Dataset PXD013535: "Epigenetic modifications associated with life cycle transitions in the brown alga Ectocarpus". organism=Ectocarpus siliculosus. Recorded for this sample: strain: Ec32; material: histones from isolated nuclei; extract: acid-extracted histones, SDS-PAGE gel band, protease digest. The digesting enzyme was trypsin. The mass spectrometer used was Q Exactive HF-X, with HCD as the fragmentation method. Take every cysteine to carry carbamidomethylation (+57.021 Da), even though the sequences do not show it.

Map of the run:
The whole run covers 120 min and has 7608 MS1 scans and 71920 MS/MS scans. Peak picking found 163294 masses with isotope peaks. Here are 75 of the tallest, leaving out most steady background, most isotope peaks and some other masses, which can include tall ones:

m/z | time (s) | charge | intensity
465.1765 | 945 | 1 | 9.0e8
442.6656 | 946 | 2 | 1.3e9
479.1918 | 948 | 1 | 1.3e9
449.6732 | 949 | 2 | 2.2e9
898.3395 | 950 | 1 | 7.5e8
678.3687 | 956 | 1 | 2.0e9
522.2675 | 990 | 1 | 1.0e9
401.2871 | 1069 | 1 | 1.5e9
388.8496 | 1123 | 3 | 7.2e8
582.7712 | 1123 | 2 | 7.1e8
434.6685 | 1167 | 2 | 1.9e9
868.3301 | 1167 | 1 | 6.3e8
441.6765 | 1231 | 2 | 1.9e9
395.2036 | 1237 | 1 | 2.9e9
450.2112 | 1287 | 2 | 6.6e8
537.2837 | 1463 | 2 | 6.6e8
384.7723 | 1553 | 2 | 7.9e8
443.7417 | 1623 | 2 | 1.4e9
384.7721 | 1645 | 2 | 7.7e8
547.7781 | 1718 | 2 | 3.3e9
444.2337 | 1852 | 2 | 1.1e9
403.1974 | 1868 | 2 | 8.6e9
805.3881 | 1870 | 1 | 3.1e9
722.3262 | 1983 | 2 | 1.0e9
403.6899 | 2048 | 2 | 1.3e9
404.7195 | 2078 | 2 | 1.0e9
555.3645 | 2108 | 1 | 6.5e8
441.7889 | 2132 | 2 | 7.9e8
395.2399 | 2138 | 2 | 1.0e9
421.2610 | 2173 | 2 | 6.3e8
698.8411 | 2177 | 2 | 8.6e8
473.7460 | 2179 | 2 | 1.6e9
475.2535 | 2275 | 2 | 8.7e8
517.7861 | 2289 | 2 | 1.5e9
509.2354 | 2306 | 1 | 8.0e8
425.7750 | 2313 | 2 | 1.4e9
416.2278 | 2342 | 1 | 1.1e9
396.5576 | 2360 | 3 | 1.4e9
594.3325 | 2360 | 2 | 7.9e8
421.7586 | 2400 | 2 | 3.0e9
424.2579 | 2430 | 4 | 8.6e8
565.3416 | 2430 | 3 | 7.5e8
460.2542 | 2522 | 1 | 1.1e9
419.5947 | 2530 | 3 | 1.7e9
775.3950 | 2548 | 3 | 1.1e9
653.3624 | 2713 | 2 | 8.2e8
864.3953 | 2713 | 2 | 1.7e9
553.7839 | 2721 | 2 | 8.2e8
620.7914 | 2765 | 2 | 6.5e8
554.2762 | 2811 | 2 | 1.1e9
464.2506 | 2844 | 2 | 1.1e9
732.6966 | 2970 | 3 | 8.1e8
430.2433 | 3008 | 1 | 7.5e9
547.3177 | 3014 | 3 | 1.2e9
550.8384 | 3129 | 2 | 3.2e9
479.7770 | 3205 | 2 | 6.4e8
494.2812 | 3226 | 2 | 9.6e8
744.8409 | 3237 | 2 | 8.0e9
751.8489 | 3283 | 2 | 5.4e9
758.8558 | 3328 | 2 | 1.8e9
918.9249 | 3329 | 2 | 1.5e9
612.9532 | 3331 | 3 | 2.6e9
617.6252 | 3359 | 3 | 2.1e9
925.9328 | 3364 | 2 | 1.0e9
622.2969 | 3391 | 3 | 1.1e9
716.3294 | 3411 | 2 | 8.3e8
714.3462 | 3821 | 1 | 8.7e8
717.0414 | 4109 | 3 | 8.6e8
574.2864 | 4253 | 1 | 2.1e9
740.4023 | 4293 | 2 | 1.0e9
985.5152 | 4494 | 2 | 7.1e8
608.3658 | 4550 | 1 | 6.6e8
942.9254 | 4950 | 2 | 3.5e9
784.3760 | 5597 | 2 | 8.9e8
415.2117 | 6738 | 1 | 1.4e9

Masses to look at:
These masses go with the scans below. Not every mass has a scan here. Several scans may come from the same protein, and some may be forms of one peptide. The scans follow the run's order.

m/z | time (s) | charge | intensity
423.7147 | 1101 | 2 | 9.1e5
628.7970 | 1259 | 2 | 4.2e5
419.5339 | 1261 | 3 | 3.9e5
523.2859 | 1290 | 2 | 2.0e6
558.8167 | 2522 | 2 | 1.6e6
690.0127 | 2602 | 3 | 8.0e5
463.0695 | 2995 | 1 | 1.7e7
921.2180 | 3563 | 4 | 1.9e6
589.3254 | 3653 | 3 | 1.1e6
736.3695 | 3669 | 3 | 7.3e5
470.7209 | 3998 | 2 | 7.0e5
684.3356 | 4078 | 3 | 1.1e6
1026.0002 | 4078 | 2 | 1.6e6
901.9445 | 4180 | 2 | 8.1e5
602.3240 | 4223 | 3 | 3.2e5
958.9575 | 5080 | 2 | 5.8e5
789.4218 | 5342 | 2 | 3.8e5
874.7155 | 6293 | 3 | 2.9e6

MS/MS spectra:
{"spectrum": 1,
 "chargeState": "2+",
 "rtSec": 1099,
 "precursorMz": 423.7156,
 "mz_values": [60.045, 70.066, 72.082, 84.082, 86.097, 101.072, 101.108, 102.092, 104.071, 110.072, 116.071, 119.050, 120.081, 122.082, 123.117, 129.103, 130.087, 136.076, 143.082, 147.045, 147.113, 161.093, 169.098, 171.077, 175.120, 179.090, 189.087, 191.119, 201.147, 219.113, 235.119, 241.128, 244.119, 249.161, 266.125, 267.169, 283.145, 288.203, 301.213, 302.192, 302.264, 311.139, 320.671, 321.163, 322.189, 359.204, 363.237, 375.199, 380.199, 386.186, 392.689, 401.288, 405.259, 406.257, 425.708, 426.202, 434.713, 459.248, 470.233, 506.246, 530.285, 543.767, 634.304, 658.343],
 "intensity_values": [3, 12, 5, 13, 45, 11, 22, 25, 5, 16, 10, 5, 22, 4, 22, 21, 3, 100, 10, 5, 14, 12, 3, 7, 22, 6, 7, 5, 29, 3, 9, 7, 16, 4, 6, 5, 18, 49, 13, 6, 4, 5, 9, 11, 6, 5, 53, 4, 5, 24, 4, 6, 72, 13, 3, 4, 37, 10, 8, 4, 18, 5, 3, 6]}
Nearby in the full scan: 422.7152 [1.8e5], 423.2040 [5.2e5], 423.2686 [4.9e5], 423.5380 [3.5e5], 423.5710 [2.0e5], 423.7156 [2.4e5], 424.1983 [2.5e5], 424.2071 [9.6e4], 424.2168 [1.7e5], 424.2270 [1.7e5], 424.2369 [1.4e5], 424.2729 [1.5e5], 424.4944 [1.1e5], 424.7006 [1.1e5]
Best hit: STQAHFR 0.95
Peak assignments: 175.120 is y(1); 322.189 is y(2); 459.248 is y(3); 530.285 is y(4); 658.343 is y(5); 380.199 is y(6)++; 189.087 is b(2); 321.163 is y(5)-NH3++; 171.077 is b(2)-H2O; 60.045 is a(1); 161.093 is a(2); 101.072 is immonium Q; 110.072 is immonium H; 120.081 is immonium F

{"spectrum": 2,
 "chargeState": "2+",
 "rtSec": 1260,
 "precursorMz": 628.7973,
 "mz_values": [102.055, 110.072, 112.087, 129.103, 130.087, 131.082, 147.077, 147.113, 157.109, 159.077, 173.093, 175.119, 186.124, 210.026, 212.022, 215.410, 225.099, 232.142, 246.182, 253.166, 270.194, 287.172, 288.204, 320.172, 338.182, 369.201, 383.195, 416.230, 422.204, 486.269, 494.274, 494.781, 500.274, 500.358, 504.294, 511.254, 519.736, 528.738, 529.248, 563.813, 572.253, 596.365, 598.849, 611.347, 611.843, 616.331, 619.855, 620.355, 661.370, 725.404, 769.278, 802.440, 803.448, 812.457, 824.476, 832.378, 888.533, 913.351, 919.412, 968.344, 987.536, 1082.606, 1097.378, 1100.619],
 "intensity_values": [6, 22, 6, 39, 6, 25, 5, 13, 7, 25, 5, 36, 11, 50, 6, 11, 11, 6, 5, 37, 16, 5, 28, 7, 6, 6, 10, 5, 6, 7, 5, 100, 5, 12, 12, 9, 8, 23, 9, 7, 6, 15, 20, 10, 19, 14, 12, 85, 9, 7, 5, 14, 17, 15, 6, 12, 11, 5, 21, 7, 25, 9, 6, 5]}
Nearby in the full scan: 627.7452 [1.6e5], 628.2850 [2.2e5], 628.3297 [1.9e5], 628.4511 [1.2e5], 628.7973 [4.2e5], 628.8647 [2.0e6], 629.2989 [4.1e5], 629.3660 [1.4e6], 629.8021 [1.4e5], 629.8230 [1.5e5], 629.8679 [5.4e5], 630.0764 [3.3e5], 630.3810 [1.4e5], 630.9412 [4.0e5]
Best hit: LSHSGEQDDLR 0.99
Peak assignments: 175.119 is y(1); 288.204 is y(2); 832.378 is y(7); 919.412 is y(8); 528.738 is y(9)++; 572.253 is y(10)++; 338.182 is b(3); 157.109 is y(1)-H2O; 519.736 is y(9)-H2O++; 320.172 is b(3)-H2O; 102.055 is immonium E; 110.072 is immonium H; 112.087 is immonium R-NH3
Apparently also in the isolation window: LRYVEVKHGR, charge 2, m/z 628.86; its peaks: 232.142 is y(2); 270.194 is b(2); 369.201 is y(3); 596.365 is y(5); 661.370 is b(5); 725.404 is y(6); 824.476 is y(7); 888.533 is b(7); 987.536 is y(8); 1082.606 is b(9)

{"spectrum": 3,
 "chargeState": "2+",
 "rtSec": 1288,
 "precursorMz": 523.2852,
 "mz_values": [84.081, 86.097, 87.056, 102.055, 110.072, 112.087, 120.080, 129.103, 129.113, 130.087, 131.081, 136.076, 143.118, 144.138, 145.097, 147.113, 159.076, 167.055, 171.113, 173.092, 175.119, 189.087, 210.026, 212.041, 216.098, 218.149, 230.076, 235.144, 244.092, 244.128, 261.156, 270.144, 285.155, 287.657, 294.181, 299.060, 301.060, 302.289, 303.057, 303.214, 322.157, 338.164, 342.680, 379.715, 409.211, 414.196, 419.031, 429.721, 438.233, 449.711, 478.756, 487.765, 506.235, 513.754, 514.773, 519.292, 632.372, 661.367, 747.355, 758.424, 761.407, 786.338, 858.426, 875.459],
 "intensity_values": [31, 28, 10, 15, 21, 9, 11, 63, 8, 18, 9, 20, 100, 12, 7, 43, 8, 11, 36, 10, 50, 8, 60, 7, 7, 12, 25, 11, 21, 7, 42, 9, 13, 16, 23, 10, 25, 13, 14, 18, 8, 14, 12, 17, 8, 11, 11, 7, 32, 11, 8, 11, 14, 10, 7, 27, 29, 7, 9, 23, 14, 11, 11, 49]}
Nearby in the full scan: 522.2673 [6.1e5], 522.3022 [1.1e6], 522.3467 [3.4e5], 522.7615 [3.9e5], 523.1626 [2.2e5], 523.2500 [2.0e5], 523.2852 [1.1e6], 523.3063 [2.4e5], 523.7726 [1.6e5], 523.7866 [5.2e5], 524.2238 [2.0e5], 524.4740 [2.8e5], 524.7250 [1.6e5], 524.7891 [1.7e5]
Best hit: AVNELTDRK 0.99
Peak assignments: 147.113 is y(1); 303.214 is y(2); 519.292 is y(4); 632.372 is y(5); 875.459 is y(7); 438.233 is y(7)++; 487.765 is y(8)++; 171.113 is b(2); 285.155 is b(3); 414.196 is b(4); 129.103 is y(1)-H2O; 130.087 is y(1)-NH3; 858.426 is y(7)-NH3; 429.721 is y(7)-NH3++; 478.756 is y(8)-H2O++; 143.118 is a(2); 514.773 is parent-NH3++; 84.081 is immonium K-NH3; 86.097 is immonium L/I; 87.056 is immonium N; 102.055 is immonium E; 112.087 is immonium R-NH3; 129.113 is immonium R

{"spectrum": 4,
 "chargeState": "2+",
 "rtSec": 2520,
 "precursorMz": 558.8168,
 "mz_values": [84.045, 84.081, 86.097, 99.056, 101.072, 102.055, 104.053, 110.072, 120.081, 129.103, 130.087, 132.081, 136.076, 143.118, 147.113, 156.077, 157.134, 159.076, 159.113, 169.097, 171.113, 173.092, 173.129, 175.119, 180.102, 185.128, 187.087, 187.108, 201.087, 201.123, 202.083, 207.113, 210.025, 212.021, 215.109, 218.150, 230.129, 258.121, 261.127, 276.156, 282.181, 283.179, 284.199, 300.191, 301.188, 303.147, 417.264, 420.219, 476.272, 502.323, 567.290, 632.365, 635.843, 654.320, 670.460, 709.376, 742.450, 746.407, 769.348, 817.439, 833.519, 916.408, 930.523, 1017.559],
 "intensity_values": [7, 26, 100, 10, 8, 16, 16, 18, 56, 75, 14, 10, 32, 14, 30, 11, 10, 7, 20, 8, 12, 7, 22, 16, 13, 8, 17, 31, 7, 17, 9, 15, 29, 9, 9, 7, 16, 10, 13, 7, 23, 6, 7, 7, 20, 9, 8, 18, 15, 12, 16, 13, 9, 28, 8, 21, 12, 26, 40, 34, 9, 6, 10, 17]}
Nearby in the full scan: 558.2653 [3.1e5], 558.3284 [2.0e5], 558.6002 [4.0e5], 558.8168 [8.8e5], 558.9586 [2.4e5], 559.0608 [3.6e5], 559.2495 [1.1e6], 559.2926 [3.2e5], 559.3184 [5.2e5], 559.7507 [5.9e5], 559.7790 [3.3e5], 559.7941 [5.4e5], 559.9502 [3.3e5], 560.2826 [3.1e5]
Best hit: VSLANGVTVEK 0.99
Peak assignments: 147.113 is y(1); 276.156 is y(2); 476.272 is y(4); 632.365 is y(6); 746.407 is y(7); 817.439 is y(8); 930.523 is y(9); 1017.559 is y(10); 187.108 is b(2); 300.191 is b(3); 129.103 is y(1)-H2O; 130.087 is y(1)-NH3; 169.097 is b(2)-H2O; 282.181 is b(3)-H2O; 159.113 is a(2); 84.045 is immonium E-H2O; 84.081 is immonium K-NH3; 86.097 is immonium L/I; 102.055 is immonium E

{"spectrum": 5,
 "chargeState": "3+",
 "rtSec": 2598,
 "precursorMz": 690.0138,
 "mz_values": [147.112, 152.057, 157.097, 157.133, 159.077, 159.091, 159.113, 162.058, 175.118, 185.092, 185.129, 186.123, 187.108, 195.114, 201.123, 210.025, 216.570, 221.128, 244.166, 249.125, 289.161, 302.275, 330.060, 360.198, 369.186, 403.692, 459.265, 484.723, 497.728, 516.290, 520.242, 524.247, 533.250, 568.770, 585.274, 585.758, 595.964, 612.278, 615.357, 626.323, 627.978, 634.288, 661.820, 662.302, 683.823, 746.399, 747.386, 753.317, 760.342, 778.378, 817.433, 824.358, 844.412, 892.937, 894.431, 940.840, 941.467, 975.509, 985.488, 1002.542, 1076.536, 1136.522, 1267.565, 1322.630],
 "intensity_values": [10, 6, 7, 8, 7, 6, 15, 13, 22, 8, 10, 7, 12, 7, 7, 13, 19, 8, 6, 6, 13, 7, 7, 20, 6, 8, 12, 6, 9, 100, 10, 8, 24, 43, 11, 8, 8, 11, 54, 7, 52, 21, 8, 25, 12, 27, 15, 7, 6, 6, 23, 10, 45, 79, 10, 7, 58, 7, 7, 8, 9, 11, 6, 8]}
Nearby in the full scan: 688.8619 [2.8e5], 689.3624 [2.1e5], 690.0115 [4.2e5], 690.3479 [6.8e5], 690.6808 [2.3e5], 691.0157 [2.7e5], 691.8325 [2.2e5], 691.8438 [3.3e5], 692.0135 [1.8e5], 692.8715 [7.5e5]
Best hit: VSPPPARGDDTSAAMVGVAGGR 0.99
Peak assignments: 175.118 is y(1); 289.161 is y(3); 360.198 is y(4); 459.265 is y(5); 516.290 is y(6); 615.357 is y(7); 746.399 is y(8); 817.433 is y(9); 975.509 is y(11); 844.412 is y(18)++; 892.937 is y(19)++; 941.467 is y(20)++; 627.978 is y(20)+++; 187.108 is b(2); 1322.630 is b(14); 661.820 is b(14)++; 159.113 is a(2); 157.097 is internal VG; 159.077 is internal SA; 185.092 is internal SP; 195.114 is internal PP

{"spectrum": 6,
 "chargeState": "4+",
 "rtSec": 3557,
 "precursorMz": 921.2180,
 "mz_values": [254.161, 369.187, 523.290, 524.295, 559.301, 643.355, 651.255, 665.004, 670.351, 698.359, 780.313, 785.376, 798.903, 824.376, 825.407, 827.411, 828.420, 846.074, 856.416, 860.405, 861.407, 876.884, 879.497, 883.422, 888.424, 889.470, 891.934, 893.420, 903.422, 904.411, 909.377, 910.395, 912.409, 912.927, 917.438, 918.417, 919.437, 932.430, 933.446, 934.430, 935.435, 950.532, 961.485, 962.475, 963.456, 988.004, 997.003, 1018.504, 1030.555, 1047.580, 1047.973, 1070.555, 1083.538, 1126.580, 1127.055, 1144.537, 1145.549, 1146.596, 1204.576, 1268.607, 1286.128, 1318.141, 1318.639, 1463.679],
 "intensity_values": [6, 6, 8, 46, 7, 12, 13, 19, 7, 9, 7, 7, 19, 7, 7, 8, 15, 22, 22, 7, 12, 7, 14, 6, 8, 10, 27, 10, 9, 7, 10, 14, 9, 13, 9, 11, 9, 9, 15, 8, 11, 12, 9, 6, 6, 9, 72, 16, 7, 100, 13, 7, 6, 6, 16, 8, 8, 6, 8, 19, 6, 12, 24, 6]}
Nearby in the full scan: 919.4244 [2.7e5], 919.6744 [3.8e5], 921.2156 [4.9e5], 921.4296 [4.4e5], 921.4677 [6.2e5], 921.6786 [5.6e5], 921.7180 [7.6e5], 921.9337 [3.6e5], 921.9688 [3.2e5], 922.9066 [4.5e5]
Best hit: no confident match

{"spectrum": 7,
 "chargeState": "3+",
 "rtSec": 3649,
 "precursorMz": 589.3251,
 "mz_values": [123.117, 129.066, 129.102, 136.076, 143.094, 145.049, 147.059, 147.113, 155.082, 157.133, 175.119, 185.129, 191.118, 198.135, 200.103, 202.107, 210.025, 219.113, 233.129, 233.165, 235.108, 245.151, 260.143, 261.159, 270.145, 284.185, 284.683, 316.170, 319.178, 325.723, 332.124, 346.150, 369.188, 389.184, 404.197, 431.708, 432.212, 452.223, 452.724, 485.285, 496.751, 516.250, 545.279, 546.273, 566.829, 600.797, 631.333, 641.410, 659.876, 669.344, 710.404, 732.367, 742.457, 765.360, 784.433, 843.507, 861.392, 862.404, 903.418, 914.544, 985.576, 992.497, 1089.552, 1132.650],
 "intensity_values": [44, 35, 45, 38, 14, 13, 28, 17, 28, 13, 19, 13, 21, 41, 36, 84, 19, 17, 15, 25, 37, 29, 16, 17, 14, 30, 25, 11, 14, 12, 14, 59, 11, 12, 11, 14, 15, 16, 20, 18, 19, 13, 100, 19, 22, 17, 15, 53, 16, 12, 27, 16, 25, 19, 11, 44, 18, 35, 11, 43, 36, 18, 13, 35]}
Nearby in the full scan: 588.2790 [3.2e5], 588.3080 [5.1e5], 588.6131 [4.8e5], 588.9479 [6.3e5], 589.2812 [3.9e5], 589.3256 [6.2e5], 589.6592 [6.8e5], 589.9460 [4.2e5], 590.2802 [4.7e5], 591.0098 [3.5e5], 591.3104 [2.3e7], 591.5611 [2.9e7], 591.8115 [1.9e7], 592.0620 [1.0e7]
Best hit: AGAFTSVFAATTPQLRK 0.99
Peak assignments: 147.113 is y(1); 641.410 is y(5); 742.457 is y(6); 843.507 is y(7); 914.544 is y(8); 985.576 is y(9); 1132.650 is y(10); 566.829 is y(10)++; 659.876 is y(12)++; 710.404 is y(13)++; 129.066 is b(2); 200.103 is b(3); 129.102 is y(1)-H2O

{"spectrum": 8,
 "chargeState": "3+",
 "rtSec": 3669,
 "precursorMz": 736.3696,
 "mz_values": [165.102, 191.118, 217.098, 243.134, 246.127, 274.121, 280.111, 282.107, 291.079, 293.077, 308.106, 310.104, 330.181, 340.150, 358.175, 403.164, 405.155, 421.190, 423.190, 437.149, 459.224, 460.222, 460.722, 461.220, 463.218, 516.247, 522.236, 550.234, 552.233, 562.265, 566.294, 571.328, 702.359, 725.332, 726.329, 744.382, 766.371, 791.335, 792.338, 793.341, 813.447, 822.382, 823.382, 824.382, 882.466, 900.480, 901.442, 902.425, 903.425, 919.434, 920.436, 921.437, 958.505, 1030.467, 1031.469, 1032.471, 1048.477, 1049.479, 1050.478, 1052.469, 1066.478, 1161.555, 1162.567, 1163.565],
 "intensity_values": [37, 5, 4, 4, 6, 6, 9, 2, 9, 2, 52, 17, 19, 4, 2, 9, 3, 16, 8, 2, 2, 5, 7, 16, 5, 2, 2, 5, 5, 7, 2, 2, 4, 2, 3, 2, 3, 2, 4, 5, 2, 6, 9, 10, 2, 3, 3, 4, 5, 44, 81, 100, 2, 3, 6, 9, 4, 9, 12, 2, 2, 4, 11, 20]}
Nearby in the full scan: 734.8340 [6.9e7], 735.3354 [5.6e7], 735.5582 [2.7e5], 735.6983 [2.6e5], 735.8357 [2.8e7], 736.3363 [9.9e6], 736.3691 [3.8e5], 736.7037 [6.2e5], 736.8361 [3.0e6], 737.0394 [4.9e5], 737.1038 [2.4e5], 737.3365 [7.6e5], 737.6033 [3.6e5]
Best hit: RLATELESLQDNAAEFGSQK 0.90
Peak assignments: 566.294 is y(5); 766.371 is y(7); 1066.478 is y(10); 571.328 is b(5); 813.447 is b(7); 900.480 is b(8); 1048.477 is y(10)-H2O; 882.466 is b(8)-H2O

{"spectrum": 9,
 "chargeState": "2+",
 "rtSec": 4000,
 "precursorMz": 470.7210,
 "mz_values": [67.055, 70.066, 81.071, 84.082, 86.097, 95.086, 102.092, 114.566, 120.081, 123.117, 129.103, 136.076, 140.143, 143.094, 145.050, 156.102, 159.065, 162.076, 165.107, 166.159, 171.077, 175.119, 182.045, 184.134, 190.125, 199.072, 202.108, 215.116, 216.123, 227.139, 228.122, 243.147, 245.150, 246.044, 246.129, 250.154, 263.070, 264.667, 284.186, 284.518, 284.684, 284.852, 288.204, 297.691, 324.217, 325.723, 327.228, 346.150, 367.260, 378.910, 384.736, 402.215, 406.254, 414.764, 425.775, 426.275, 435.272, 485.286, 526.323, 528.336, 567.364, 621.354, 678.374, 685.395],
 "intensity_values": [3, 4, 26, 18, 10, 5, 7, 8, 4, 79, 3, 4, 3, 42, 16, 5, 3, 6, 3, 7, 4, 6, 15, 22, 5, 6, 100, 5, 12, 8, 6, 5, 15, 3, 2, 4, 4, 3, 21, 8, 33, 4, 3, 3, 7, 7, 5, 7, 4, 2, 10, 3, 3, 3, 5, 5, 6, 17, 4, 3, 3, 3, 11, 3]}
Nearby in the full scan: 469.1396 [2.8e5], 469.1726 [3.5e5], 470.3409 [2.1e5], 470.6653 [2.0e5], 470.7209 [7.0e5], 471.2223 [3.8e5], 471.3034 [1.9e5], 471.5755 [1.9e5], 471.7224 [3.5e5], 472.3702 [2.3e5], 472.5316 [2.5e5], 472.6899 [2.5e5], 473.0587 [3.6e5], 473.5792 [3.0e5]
Best hit: DM(ox)GWFLR 0.90
Peak assignments: 175.119 is y(1); 288.204 is y(2); 435.272 is y(3); 621.354 is y(4); 678.374 is y(5); 263.070 is b(2); 199.072 is b(2)-CH4SO; 86.097 is immonium L/I; 120.081 is immonium F

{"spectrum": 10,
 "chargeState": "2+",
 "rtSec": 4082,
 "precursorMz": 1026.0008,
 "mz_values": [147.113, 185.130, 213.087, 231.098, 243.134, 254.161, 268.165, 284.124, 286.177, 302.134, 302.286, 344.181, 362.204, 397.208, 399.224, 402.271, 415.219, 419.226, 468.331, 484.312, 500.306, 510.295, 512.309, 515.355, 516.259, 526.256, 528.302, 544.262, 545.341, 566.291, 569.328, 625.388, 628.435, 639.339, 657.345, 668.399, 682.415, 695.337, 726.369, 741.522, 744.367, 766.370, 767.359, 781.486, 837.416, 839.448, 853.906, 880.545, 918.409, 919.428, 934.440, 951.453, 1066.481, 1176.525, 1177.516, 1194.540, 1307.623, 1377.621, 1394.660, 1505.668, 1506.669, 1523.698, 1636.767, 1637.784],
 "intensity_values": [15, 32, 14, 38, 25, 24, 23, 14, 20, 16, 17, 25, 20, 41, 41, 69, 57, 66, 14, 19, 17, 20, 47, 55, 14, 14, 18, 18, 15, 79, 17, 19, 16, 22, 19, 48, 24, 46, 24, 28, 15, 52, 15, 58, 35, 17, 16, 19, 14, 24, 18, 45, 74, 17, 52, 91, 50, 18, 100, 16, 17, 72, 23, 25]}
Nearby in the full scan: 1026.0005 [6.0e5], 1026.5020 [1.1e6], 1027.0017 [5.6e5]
Against scan 8, this peptide measures about 156.10 Da lighter. Shared peaks include that scan's y(5), y(7) and y(10). Moved by the same mass: that scan's b(5) to 415.219 (b(4) here), b(7) to 657.345 (b(6) here).
Best hit: LATELESLQDNAAEFGSQK 0.99
Peak assignments: 147.113 is y(1); 362.204 is y(3); 419.226 is y(4); 566.291 is y(5); 695.337 is y(6); 766.370 is y(7); 837.416 is y(8); 951.453 is y(9); 1066.481 is y(10); 1194.540 is y(11); 1307.623 is y(12); 1394.660 is y(13); 1523.698 is y(14); 185.130 is b(2); 286.177 is b(3); 415.219 is b(4); 528.302 is b(5); 657.345 is b(6); 1176.525 is y(11)-H2O; 1177.516 is y(11)-NH3; 1377.621 is y(13)-NH3; 1506.669 is y(14)-NH3; 268.165 is b(3)-H2O; 397.208 is b(4)-H2O; 510.295 is b(5)-H2O; 639.339 is b(6)-H2O; 726.369 is b(7)-H2O; 839.448 is b(8)-H2O; 500.306 is a(5); 213.087 is internal TE-H2O; 231.098 is internal TE; 243.134 is internal EL; 284.124 is internal ATE-H2O; 302.134 is internal ATE; 344.181 is internal TEL

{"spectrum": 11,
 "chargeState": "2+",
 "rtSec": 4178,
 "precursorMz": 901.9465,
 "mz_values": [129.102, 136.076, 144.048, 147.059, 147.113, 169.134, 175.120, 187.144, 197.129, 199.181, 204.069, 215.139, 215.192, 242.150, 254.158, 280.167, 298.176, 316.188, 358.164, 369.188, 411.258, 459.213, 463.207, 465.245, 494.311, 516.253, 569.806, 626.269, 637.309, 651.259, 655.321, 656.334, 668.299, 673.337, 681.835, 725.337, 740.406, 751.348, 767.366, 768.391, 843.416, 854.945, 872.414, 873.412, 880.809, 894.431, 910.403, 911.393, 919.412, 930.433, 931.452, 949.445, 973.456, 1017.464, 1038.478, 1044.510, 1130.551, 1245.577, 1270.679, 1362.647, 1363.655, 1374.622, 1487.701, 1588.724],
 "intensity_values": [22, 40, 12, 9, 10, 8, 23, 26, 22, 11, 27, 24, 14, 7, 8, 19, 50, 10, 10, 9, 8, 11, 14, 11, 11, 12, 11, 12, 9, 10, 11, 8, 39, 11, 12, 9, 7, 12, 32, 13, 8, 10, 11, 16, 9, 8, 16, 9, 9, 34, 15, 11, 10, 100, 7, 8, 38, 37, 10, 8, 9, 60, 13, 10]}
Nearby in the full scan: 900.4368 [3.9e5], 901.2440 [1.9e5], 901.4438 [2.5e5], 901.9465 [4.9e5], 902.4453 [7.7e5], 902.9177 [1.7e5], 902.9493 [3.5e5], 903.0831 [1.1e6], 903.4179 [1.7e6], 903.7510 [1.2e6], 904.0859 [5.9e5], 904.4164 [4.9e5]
Best hit: LTTIEDISYVSENYR 0.99
Peak assignments: 175.120 is y(1); 668.299 is y(5); 767.366 is y(6); 930.433 is y(7); 1017.464 is y(8); 1130.551 is y(9); 1245.577 is y(10); 1374.622 is y(11); 1487.701 is y(12); 215.139 is b(2); 316.188 is b(3); 673.337 is b(6); 197.129 is b(2)-H2O; 298.176 is b(3)-H2O; 411.258 is b(4)-H2O; 655.321 is b(6)-H2O; 187.144 is a(2); 358.164 is internal IED; 136.076 is immonium Y

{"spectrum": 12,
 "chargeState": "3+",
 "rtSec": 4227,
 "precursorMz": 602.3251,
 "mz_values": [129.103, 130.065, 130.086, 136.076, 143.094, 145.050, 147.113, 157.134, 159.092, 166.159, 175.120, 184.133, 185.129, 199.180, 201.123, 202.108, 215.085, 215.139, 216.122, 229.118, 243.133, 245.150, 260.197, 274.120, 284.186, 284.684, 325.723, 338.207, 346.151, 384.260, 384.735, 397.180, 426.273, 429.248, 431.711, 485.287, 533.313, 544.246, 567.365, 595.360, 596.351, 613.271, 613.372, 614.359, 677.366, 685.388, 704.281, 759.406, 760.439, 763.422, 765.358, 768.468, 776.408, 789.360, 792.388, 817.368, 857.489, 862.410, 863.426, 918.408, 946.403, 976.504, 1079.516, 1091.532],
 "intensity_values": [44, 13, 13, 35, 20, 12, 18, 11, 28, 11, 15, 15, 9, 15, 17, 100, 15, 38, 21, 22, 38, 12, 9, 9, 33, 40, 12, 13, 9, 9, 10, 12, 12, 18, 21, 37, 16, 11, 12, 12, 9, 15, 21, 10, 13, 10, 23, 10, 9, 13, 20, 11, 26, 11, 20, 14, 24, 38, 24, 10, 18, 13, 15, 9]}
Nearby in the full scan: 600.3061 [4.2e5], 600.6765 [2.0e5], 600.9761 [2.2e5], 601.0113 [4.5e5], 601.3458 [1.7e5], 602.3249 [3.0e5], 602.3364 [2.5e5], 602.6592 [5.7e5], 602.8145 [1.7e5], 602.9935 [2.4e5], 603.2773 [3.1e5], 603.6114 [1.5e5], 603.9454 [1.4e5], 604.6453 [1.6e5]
Best hit: KGVVQTLSSEGWSWIK 0.90
Peak assignments: 147.113 is y(1); 260.197 is y(2); 533.313 is y(4); 776.408 is y(6); 1079.516 is y(9); 384.260 is b(4); 613.372 is b(6); 129.103 is y(1)-H2O; 130.086 is y(1)-NH3; 429.248 is y(3)-NH3; 595.360 is b(6)-H2O; 159.092 is immonium W

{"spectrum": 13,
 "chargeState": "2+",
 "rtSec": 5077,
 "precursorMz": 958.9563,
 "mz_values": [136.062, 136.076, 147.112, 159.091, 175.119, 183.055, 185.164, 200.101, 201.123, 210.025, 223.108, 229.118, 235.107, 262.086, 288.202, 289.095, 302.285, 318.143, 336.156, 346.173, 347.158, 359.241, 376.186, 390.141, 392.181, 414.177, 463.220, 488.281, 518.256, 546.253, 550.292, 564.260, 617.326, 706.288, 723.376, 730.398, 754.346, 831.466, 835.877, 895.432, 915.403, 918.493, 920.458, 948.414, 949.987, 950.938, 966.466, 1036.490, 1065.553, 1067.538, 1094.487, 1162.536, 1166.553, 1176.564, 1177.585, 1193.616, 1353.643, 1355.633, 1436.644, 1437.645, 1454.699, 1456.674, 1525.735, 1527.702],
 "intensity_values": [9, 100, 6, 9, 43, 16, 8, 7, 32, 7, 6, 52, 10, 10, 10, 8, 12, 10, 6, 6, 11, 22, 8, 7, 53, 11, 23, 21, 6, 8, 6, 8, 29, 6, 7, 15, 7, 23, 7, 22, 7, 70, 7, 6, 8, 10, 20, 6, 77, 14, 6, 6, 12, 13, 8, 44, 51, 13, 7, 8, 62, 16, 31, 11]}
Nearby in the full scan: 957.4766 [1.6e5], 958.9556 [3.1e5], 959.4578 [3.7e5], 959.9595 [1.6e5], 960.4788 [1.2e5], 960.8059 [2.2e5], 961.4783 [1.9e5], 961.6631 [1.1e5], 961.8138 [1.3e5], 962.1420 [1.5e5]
Best hit: DLYATCQFSTLEEAIR 0.99
Peak assignments: 175.119 is y(1); 288.202 is y(2); 359.241 is y(3); 488.281 is y(4); 617.326 is y(5); 730.398 is y(6); 831.466 is y(7); 918.493 is y(8); 1065.553 is y(9); 1193.616 is y(10); 1353.643 is y(11); 1454.699 is y(12); 1525.735 is y(13); 229.118 is b(2); 392.181 is b(3); 463.220 is b(4); 564.260 is b(5); 1437.645 is y(12)-NH3; 546.253 is b(5)-H2O; 706.288 is b(6)-H2O; 201.123 is a(2); 235.107 is internal YA; 262.086 is internal TC; 289.095 is internal CQ; 318.143 is internal YAT-H2O; 336.156 is internal YAT; 136.076 is immonium Y

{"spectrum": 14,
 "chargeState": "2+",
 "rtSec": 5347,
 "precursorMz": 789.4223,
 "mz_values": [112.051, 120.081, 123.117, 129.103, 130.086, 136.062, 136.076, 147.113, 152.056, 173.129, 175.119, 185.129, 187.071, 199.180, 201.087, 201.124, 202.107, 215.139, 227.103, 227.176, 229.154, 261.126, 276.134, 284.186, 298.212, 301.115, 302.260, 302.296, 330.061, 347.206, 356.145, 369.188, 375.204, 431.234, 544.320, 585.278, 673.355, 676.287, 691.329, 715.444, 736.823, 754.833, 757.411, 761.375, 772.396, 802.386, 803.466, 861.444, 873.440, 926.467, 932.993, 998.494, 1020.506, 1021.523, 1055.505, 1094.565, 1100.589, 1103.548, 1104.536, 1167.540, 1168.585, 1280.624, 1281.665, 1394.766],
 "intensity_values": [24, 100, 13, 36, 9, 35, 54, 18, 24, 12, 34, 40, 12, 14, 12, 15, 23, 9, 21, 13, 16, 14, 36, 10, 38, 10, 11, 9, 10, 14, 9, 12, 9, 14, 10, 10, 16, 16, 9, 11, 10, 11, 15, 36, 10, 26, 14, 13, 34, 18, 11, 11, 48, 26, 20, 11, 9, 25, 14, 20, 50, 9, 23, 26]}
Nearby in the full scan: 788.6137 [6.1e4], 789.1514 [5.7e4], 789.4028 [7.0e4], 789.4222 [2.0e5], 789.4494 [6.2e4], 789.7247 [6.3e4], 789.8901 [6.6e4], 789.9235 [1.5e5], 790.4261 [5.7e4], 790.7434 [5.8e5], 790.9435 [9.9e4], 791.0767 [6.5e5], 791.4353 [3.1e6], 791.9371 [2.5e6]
Best hit: LALLM(ox)FAEELQQR 0.99
Peak assignments: 175.119 is y(1); 431.234 is y(3); 544.320 is y(4); 673.355 is y(5); 873.440 is y(7); 1020.506 is y(8); 1167.540 is y(9); 1280.624 is y(10); 185.129 is b(2); 298.212 is b(3); 1103.548 is y(9)-CH4SO; 120.081 is immonium F

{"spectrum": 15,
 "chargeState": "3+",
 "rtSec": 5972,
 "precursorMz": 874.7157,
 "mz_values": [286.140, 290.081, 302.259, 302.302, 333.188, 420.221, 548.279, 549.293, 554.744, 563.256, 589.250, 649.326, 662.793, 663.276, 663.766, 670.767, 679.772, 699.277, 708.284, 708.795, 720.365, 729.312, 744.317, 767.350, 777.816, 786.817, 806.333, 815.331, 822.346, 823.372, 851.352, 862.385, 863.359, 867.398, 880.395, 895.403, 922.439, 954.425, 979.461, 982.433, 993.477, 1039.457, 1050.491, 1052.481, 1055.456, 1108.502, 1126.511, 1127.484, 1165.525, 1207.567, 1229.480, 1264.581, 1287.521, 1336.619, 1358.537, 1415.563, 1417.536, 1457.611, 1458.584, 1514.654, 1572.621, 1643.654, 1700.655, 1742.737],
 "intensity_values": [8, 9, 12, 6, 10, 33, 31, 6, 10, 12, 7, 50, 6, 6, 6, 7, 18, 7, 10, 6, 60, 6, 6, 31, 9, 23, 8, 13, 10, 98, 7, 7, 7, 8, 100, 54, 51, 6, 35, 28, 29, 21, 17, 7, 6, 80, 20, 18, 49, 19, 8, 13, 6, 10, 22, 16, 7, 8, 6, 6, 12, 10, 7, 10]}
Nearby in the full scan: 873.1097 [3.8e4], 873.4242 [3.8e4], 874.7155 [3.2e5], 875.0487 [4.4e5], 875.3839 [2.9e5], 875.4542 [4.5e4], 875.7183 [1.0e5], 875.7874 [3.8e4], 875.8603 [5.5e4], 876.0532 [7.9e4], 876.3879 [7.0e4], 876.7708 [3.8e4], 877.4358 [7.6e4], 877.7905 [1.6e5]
Best hit: no peptide assigned

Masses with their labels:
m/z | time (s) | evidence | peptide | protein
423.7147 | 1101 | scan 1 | STQAHFR | HTH La-type RNA-binding domain-containing protein (D7FTW6)
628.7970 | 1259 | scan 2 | LSHSGEQDDLR | Uncharacterized protein (D7G1W5)
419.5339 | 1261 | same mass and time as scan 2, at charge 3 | LSHSGEQDDLR | Uncharacterized protein (D7G1W5)
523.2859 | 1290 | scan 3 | AVNELTDRK | HTH La-type RNA-binding domain-containing protein (D7FTW6)
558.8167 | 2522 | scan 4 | VSLANGVTVEK | HTH La-type RNA-binding domain-containing protein (D7FTW6)
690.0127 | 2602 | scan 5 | VSPPPARGDDTSAAMVGVAGGR | Uncharacterized protein (D7G1W5)
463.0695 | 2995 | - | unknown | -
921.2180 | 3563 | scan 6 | unknown | -
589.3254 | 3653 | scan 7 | AGAFTSVFAATTPQLRK | Uncharacterized protein (D7G717)
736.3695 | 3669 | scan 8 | RLATELESLQDNAAEFGSQK | Uncharacterized protein (D7G1W5)
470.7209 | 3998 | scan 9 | DM(ox)GWFLR | Uncharacterized protein (D7G717)
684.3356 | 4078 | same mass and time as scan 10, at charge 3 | LATELESLQDNAAEFGSQK | Uncharacterized protein (D7G1W5)
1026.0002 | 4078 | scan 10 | LATELESLQDNAAEFGSQK | Uncharacterized protein (D7G1W5)
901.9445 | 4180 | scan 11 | LTTIEDISYVSENYR | Uncharacterized protein (D7G1W5)
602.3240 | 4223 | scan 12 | KGVVQTLSSEGWSWIK | HTH La-type RNA-binding domain-containing protein (D7FTW6)
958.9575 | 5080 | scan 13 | DLYATCQFSTLEEAIR | HTH La-type RNA-binding domain-containing protein (D7FTW6)
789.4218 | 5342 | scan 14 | LALLM(ox)FAEELQQR | Uncharacterized protein (D7G717)
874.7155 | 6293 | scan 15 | unknown | -

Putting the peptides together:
- Scans 1, 3, 4, 12 and 13: 5 peptides of HTH La-type RNA-binding domain-containing protein (Esi_0260_0032, D7FTW6). These scans cover residues 245-269, 277-287, 430-445 and 519-525 of its 525 residues.
- Scans 2, 5, 8, 10 and 11: 5 peptides of Uncharacterized protein (Esi_0046_0075, D7G1W5). These scans cover residues 15-34, 62-87 and 92-113 of its 153 residues.
- Scans 7, 9 and 14: 3 peptides of Uncharacterized protein (Esi_0008_0150, D7G717). These scans cover residues 285-297, 322-328 and 347-363 of its 414 residues.